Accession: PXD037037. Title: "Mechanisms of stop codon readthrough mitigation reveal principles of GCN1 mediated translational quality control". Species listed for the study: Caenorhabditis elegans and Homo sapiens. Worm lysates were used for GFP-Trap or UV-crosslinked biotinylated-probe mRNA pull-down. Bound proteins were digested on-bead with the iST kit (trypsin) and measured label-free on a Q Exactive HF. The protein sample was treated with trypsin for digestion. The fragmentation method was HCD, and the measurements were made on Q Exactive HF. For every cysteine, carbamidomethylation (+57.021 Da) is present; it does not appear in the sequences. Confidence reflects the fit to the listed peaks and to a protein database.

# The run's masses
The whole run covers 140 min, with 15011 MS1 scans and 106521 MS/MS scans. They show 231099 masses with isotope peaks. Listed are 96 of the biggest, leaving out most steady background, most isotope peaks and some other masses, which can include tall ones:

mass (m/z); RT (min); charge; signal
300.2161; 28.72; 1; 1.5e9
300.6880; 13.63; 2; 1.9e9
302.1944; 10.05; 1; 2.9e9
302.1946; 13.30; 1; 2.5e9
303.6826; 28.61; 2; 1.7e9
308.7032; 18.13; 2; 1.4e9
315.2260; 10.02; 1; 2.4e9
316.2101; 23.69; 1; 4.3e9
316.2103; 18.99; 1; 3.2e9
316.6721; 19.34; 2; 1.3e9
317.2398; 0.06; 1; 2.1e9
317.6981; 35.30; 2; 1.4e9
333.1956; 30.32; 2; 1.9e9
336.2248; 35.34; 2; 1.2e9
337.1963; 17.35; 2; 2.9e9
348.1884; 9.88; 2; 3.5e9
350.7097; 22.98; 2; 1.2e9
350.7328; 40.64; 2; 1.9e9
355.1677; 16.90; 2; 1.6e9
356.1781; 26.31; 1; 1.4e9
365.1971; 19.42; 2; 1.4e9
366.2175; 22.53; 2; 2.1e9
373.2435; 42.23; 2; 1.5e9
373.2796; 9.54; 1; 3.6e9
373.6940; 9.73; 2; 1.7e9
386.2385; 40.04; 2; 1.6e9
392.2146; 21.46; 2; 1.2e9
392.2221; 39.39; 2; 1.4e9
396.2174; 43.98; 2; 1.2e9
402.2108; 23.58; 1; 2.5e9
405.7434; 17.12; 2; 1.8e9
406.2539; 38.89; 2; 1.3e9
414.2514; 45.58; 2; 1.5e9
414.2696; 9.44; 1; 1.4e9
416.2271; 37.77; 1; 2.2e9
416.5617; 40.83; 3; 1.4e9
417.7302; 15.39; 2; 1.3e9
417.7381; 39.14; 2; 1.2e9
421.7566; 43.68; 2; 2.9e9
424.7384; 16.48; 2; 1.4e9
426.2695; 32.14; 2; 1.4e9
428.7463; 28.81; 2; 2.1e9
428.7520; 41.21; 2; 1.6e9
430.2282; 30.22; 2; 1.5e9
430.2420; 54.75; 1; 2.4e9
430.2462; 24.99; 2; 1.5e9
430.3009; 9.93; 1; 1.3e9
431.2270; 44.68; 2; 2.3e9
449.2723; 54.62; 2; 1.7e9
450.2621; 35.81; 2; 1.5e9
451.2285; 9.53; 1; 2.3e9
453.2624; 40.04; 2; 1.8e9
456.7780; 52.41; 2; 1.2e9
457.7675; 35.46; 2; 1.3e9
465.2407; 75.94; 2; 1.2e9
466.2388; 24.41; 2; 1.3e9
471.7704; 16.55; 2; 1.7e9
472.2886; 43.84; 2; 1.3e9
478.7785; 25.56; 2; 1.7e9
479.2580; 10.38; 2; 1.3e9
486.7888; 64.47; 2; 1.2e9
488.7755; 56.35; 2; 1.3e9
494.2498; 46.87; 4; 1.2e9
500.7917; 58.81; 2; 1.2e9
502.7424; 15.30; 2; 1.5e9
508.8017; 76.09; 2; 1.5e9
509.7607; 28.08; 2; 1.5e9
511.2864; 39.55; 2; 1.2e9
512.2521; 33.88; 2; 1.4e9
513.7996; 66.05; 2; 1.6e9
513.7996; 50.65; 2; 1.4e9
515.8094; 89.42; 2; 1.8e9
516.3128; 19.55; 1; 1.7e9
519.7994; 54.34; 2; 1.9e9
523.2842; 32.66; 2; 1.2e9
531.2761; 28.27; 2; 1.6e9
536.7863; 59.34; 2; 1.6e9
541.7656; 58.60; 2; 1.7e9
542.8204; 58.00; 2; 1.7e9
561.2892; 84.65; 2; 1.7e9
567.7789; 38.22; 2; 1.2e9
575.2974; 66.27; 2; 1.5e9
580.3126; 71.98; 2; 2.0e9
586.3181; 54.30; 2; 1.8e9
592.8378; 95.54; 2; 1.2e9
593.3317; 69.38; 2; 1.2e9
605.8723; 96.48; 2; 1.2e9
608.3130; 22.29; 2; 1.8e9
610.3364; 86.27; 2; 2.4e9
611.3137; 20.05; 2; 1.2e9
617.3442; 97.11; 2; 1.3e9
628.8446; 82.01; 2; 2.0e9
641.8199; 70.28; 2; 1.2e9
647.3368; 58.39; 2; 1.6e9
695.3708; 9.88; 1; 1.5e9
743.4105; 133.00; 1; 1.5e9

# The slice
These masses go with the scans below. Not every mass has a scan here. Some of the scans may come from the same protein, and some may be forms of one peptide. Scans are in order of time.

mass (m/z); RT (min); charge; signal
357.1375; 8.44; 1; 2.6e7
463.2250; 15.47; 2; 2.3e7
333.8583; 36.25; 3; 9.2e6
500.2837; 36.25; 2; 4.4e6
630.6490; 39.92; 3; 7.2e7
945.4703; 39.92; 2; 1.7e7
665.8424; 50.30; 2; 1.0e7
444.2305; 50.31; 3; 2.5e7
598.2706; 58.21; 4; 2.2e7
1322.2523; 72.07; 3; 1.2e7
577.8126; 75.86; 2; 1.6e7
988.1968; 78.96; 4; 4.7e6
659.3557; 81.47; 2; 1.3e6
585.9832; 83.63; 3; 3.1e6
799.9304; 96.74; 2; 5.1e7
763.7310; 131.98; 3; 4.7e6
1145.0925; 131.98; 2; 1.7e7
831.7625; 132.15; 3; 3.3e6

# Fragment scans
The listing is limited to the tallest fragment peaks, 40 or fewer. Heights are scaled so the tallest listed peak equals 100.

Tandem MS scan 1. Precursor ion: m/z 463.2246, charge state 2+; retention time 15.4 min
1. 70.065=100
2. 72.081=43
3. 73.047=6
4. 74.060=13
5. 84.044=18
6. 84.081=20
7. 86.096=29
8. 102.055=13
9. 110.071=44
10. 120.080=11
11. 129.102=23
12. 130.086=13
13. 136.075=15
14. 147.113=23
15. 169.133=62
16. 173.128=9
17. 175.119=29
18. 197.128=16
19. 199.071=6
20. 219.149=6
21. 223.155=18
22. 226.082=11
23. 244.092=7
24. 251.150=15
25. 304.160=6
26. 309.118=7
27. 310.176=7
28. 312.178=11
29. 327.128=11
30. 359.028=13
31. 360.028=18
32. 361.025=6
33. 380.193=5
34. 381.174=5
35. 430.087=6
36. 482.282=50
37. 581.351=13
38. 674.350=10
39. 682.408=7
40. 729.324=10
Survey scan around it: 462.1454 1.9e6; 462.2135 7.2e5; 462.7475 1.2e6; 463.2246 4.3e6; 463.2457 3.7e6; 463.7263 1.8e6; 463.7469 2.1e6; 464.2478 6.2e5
Annotated peaks: 147.113 [y1 +K], 310.176 [y2 +Y], 729.324 [y6], 197.128 [b2 +PV], 129.102 [y1-H2O], 130.086 [y1-NH3], 169.133 [a2], 70.065 [immonium P], 72.081 [immonium V], 74.060 [immonium T], 84.081 [immonium K-NH3], 136.075 [immonium Y]
Top hit: PVCGTTYK
Confidence: outside chance, 35%
Close rivals: something else [favoured, 65%]

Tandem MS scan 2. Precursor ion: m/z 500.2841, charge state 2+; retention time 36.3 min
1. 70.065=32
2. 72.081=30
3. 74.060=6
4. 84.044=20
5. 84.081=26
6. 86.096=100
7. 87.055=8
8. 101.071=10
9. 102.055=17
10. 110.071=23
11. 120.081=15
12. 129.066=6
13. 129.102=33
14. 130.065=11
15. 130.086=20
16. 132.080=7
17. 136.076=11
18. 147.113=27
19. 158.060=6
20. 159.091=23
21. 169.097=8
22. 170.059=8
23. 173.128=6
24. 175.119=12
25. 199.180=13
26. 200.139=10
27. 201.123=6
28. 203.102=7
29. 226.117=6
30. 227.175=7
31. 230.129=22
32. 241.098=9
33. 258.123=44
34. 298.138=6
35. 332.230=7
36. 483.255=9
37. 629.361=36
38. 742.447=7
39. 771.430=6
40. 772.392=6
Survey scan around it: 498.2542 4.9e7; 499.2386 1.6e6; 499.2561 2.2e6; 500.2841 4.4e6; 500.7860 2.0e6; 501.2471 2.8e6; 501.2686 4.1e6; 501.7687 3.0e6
Annotated peaks: 147.113 [y1 +K], 332.230 [y3 +GK], 629.361 [y6 +PAE], 742.447 [y7 +I], 258.123 [b2 +WA], 129.102 [y1-H2O], 130.086 [y1-NH3], 230.129 [a2], 169.097 [PA internal], 298.138 [PAE internal], 483.255 [PAEGK internal], 70.065 [immonium P], 84.044 [immonium E-H2O], 84.081 [immonium K-NH3], 86.096 [immonium L/I], 102.055 [immonium E], 159.091 [immonium W]
Top hit: WAIPAEGKK
Confidence: secure, 99%
Close rivals: none in contention

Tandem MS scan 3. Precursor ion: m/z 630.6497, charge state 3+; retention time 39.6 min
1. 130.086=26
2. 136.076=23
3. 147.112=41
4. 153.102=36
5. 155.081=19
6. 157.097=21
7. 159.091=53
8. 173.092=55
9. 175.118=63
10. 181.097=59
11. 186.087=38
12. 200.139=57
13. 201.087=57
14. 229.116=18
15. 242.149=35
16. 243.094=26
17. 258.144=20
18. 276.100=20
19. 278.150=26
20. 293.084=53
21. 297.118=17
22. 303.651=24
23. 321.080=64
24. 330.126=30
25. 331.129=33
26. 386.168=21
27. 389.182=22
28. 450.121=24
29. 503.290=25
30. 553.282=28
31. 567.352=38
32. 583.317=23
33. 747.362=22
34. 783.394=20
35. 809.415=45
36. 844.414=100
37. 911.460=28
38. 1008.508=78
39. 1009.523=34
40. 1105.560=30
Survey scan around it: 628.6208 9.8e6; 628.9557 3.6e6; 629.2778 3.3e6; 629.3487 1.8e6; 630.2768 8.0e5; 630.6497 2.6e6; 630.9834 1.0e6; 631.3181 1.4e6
Annotated peaks: 147.112 [y1 +K], 583.317 [y5], 783.394 [y7 +AE], 911.460 [y9 +GA], 1008.508 [y10 +P], 1105.560 [y11 +P], 553.282 [y11^2], 201.087 [b2 +AE], 386.168 [b4 +GQ], 130.086 [y1-NH3], 258.144 [y2-H2O], 173.092 [a2]
Top hit: AEGQLQASPPGAAEGHLEK
Confidence: probable, 90%
Close rivals: none in contention

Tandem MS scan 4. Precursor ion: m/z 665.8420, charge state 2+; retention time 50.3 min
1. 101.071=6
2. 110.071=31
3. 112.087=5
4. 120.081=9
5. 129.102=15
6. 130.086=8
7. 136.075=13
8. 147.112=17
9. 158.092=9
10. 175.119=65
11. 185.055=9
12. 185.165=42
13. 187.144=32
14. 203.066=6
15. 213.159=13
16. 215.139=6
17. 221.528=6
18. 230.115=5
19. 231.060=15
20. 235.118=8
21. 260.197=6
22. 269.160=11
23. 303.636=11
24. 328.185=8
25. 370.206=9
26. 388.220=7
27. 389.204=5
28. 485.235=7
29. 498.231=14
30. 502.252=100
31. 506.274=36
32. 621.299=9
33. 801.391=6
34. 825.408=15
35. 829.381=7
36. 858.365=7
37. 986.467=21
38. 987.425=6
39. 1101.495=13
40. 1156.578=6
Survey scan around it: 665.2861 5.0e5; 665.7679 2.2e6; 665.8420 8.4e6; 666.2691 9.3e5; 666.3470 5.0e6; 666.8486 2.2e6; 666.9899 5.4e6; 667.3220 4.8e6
Annotated peaks: 175.119 [y1 +R], 506.274 [y4 +MSL], 621.299 [y5 +D], 389.204 [y6^2 +R], 502.252 [y8^2 +PE], 213.159 [b2 +LV], 328.185 [b3 +D], 825.408 [b7], 158.092 [y1-NH3], 986.467 [y8-NH3], 1101.495 [y9-NH3], 185.165 [a2], 498.231 [DPER internal], 112.087 [immonium R-NH3]
Top hit: LVDPERDMSLR
Confidence: secure, 99%
Close rivals: none in contention

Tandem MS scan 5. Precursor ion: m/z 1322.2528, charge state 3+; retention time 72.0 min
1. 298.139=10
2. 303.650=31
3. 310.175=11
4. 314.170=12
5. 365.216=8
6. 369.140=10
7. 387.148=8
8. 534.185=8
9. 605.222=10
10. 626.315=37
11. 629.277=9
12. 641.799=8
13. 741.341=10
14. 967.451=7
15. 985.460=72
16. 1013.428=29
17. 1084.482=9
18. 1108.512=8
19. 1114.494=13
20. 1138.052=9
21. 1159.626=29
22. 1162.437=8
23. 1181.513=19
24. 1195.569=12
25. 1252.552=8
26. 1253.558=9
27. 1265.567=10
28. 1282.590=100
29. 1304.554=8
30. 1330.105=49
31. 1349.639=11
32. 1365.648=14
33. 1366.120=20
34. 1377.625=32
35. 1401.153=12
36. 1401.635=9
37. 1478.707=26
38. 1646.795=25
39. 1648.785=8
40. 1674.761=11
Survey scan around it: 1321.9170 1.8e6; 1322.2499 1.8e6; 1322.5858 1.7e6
Annotated peaks: 310.175 [y2 +YK], 626.315 [y5 +NTT], 741.341 [y6 +D], 985.460 [y8 +PF], 1114.494 [y9 +E], 1282.590 [y11 +PA], 641.799 [y11^2], 1478.707 [y13 +PV], 1646.795 [y15 +PA], 1138.052 [y21^2], 1195.569 [y22^2 +D], 1330.105 [y25^2 +PGD], 1365.648 [y26^2 +A], 1401.153 [y27^2 +A], 314.170 [b3 +LEA], 629.277 [b6 +EGE], 1162.437 [b11], 967.451 [y8-H2O], 1265.567 [y11-NH3], 298.139 [EPA internal], 365.216 [PAPV internal], 387.148 [EAEG internal]
Top hit: LEAEGEAM[Oxidation]EDAAAPGDDRGGTQEPAPVPAEPFDNTTYK with an M+2 precursor
Confidence: probable, 90%
Close rivals: none in contention

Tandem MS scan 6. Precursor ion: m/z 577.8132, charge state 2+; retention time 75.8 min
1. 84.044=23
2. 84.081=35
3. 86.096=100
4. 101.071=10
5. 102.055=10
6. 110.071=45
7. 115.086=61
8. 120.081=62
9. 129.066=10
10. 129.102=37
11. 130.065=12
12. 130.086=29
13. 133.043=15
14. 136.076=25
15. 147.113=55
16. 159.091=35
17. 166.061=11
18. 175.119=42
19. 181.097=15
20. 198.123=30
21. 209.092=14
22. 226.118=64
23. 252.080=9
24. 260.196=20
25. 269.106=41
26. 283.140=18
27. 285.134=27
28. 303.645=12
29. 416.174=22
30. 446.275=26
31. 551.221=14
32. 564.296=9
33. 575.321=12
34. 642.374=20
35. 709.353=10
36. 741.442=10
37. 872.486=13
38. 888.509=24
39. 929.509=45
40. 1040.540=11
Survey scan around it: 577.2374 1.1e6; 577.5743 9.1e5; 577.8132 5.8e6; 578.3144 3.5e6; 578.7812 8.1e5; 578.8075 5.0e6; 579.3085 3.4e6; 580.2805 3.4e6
Annotated peaks: 147.113 [y1 +K], 260.196 [y2 +L], 446.275 [y3 +W], 575.321 [y4 +E], 872.486 [y7 +PSL], 929.509 [y8 +G], 226.118 [b2 +PQ], 283.140 [b3 +G], 709.353 [b7], 129.102 [y1-H2O], 130.086 [y1-NH3], 1040.540 [y9-NH3], 209.092 [b2-NH3], 198.123 [a2], 84.044 [immonium E-H2O], 84.081 [immonium K-NH3], 86.096 [immonium L/I], 101.071 [immonium Q], 102.055 [immonium E], 159.091 [immonium W]
Top hit: PQGPSLEWLK
Confidence: secure, 99%
Close rivals: none in contention

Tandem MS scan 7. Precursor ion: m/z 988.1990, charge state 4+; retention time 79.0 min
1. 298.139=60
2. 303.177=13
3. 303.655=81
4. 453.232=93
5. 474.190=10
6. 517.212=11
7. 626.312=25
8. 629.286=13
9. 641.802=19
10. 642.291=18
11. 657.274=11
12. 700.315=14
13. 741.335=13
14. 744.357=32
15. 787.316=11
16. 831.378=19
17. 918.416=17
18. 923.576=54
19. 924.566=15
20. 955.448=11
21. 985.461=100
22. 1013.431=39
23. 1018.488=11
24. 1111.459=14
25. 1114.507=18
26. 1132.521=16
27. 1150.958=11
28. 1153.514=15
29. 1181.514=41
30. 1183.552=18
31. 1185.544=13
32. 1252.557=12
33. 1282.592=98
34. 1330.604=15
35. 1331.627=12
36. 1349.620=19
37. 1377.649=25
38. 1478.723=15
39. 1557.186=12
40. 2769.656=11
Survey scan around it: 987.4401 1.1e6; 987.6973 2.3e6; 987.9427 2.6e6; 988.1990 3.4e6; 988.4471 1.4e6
Annotated peaks: 626.312 [y5], 741.335 [y6 +D], 985.461 [y8 +PF], 1114.507 [y9 +E], 1185.544 [y10 +A], 1282.592 [y11 +P], 641.802 [y11^2], 1478.723 [y13 +PV], 629.286 [b6], 700.315 [b7 +A], 1013.431 [b21-H2O^2], 298.139 [EPA internal]
Top hit: LEAEGEAMEDAAAPGDDRGGTQEPAPVPAEPFDNTTYK with an M+3 precursor
Confidence: uncertain, 55%
Close rivals: LEAEGEAMEDAAAPGDDRGGTQ[Deamidated]EPAPVPAEPFDNTTYK with an M+2 precursor [outside chance, 5%]; something else [uncertain, 40%]
The 1 Da shift has two readings: isotope or deamidation.

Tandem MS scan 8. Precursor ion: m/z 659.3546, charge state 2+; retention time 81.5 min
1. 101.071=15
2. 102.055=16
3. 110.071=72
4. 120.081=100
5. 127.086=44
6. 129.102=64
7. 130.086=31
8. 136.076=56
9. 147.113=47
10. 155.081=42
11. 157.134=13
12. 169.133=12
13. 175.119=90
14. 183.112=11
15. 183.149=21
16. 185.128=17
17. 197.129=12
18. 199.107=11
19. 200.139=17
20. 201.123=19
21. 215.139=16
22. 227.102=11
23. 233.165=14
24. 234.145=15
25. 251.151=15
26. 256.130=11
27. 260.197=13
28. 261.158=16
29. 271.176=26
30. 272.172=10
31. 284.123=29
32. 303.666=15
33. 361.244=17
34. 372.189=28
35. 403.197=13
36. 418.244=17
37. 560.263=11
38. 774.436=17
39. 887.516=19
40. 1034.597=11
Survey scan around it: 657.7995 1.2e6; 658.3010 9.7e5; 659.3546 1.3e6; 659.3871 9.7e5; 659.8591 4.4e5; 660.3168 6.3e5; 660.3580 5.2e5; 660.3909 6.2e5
Annotated peaks: 147.113 [y1 +K], 260.197 [y2 +L], 361.244 [y3 +T], 774.436 [y7], 887.516 [y8 +L], 1034.597 [y9 +F], 155.081 [b2 +GP], 284.123 [b3 +E], 129.102 [y1-H2O], 130.086 [y1-NH3], 127.086 [a2], 256.130 [a3], 102.055 [immonium E], 120.081 [immonium F]
Top hit: GPEFLENGITLK
Confidence: secure, 99%
Close rivals: none in contention

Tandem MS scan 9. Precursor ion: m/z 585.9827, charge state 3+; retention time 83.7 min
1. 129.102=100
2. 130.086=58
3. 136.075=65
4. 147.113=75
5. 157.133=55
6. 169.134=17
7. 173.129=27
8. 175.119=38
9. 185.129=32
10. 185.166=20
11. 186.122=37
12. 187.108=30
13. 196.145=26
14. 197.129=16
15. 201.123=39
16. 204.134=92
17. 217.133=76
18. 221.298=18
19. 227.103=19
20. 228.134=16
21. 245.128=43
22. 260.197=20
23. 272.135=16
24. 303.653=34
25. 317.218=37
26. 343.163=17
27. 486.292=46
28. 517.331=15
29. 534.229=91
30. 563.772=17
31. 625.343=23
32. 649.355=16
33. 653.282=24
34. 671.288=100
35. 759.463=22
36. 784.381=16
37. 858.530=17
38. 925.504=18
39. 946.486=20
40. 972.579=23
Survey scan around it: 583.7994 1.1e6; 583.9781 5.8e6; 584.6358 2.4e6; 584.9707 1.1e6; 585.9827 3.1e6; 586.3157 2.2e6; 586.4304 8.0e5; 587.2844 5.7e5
Annotated peaks: 147.113 [y1 +K], 204.134 [y2 +G], 317.218 [y3 +L], 517.331 [y5 +SL], 759.463 [y7 +EL], 858.530 [y8 +V], 972.579 [y9 +N], 272.135 [b2 +RD], 534.229 [b4 +FN[Deamidated]], 671.288 [b5 +H], 784.381 [b6 +I], 563.772 [b9^2 +NVE], 129.102 [y1-H2O], 130.086 [y1-NH3], 186.122 [y2-H2O], 187.108 [y2-NH3], 653.282 [b5-H2O], 173.129 [LS-CO internal], 201.123 [LS internal], 228.134 [IN internal], 343.163 [NVE internal]
Top hit: RDFN[Deamidated]HINVELSLLGK
Confidence: secure, 98%
Close rivals: none in contention

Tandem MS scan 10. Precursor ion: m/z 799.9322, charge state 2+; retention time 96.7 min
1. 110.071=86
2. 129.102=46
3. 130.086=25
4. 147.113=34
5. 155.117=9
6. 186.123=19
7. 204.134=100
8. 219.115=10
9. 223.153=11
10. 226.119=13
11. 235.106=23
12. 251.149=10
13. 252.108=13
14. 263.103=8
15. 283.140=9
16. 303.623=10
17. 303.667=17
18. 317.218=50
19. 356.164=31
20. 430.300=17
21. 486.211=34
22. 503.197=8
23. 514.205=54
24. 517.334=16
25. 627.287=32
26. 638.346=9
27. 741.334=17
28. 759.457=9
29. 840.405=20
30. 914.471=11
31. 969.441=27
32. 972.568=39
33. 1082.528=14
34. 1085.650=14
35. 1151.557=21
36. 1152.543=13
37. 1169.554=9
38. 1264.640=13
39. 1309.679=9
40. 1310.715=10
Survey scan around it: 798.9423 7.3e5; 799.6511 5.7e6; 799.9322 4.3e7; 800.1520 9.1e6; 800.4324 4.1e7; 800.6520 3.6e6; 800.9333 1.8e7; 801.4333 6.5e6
Against scan 9, this peptide measures about 157.08 Da lighter. Recurring here: that scan's y1, y2, y3, y5, y7 and y9. Shifted by that mass: scan 9's b5 to 514.205 (b4 here).
Annotated peaks: 147.113 [y1 +K], 204.134 [y2 +G], 317.218 [y3 +L], 430.300 [y4 +L], 517.334 [y5 +S], 759.457 [y7 +EL], 972.568 [y9 +NV], 1085.650 [y10 +I], 263.103 [b2 +DF], 514.205 [b4 +NH], 627.287 [b5 +I], 741.334 [b6 +N], 840.405 [b7 +V], 969.441 [b8 +E], 1082.528 [b9 +L], 1169.554 [b10 +S], 129.102 [y1-H2O], 130.086 [y1-NH3], 186.123 [y2-H2O], 1151.557 [b10-H2O], 1152.543 [b10-NH3], 1264.640 [b11-H2O], 235.106 [a2], 486.211 [a4], 223.153 [HI-CO internal], 251.149 [HI internal], 252.108 [NH internal], 110.071 [immonium H]
Top hit: DFNHINVELSLLGK
Confidence: secure, 99%
Close rivals: none in contention

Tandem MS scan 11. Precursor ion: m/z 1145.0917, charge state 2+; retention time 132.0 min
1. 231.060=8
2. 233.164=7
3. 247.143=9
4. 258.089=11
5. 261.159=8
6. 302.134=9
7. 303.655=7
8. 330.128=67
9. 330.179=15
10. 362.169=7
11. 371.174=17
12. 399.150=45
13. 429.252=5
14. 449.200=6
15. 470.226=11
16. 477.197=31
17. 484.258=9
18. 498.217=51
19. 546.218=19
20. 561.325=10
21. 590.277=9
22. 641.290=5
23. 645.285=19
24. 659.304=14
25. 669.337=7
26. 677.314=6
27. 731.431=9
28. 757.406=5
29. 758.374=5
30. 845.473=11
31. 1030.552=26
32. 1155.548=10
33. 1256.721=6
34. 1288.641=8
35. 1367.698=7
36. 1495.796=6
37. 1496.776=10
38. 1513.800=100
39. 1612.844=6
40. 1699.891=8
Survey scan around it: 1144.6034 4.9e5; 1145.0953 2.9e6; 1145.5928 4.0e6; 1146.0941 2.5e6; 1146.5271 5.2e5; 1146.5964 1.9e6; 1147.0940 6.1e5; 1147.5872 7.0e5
Annotated peaks: 561.325 [y5], 731.431 [y7 +GI], 845.473 [y8 +N], 1030.552 [y10 +GQ], 1256.721 [y12 +IL], 1513.800 [y14 +PC], 757.406 [y14^2], 1699.891 [y16 +SV], 231.060 [b2 +DD], 330.128 [b3 +V], 477.197 [b4 +F], 590.277 [b5 +L], 677.314 [b6 +S], 1495.796 [y14-H2O], 1496.776 [y14-NH3], 659.304 [b6-H2O], 758.374 [b7-H2O], 302.134 [a3], 449.200 [a4], 233.164 [FL-CO internal], 247.143 [VF internal], 258.089 [PC internal], 261.159 [FL internal], 362.169 [DVF internal], 371.174 [PCI internal], 484.258 [PCIL internal], 669.337 [PCILGQ internal]
Top hit: DDVFLSVPCILGQNGISDLVK
Confidence: secure, 99%
Close rivals: none in contention

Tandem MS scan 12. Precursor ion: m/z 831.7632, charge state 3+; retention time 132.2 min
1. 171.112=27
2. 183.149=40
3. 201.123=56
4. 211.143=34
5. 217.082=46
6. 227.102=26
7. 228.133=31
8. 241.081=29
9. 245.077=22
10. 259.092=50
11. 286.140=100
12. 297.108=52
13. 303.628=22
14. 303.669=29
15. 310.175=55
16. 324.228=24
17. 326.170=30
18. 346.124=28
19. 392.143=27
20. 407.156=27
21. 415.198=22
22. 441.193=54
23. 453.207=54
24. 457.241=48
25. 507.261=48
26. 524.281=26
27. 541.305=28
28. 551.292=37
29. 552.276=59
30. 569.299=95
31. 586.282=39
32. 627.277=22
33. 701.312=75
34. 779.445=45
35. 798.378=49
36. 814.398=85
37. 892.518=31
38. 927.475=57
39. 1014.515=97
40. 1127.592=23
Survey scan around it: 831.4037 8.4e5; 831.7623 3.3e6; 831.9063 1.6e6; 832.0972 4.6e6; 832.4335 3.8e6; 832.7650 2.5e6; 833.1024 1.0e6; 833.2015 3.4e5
Annotated peaks: 310.175 [y2 +YK], 457.241 [y3 +F], 586.282 [y4 +E], 701.312 [y5 +D], 814.398 [y6 +L], 927.475 [y7 +L], 1014.515 [y8 +S], 1127.592 [y9 +L], 569.299 [b6], 779.445 [b8 +PI], 892.518 [b9 +L], 453.207 [b5-NH3], 551.292 [b6-H2O], 552.276 [b6-NH3], 541.305 [a6], 171.112 [GL internal], 183.149 [PI-CO internal], 201.123 [LS internal], 211.143 [PI internal], 217.082 [SE internal], 228.133 [LN internal], 241.081 [EE-H2O internal], 245.077 [DE internal], 259.092 [EE internal], 324.228 [PIL internal], 346.124 [SEE internal], 392.143 [DEF internal]
Top hit: QGLNGVPILSEEELSLLDEFYK
Confidence: secure, 99%
Close rivals: none in contention

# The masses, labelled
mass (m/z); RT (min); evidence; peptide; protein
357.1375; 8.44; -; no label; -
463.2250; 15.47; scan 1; PVCGTTYK (only a guess); CAPRIN1, if the peptide is right
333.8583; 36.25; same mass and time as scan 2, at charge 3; WAIPAEGKK; SLC25A19
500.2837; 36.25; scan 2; WAIPAEGKK; SLC25A19
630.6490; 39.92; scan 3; AEGQLQASPPGAAEGHLEK; NDUFV3
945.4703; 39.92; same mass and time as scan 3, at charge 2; AEGQLQASPPGAAEGHLEK; NDUFV3
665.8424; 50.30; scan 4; LVDPERDMSLR; CAPRIN1
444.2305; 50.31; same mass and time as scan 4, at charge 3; LVDPERDMSLR; CAPRIN1
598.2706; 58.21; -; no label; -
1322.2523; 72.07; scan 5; LEAEGEAM[Oxidation]EDAAAPGDDRGGTQEPAPVPAEPFDNTTYK with an M+2 precursor; NDUFV3
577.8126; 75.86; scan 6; PQGPSLEWLK; NDUFA3
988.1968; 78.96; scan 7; LEAEGEAMEDAAAPGDDRGGTQEPAPVPAEPFDNTTYK with an M+3 precursor (uncertain); NDUFV3, if the peptide is right
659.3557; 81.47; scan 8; GPEFLENGITLK; C2CD3
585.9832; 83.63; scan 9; RDFN[Deamidated]HINVELSLLGK; RPL9
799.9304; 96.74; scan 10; DFNHINVELSLLGK; RPL9
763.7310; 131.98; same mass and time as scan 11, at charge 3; DDVFLSVPCILGQNGISDLVK; LDHA
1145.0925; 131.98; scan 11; DDVFLSVPCILGQNGISDLVK; LDHA
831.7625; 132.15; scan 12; QGLNGVPILSEEELSLLDEFYK; CAPRIN1

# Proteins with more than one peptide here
- Scans 3 and 5: 2 peptides of Isoform 2 of NADH dehydrogenase [ubiquinone] flavoprotein 3, mitochondrial (NDUFV3, P56181-2, Homo sapiens). These scans cover residues 318-336 and 400-437 of its 473 residues. Scan 7 may belong here too.
- Scans 4 and 12: 2 peptides of Caprin-1 (CAPRIN1, Q14444, Homo sapiens). These scans cover residues 170-202 of its 709 residues. Scan 1 may belong here too.
- Scans 9 and 10: 2 peptides of Large ribosomal subunit protein uL6 (RPL9, P32969, Homo sapiens). These scans cover residues 36-50 of its 192 residues.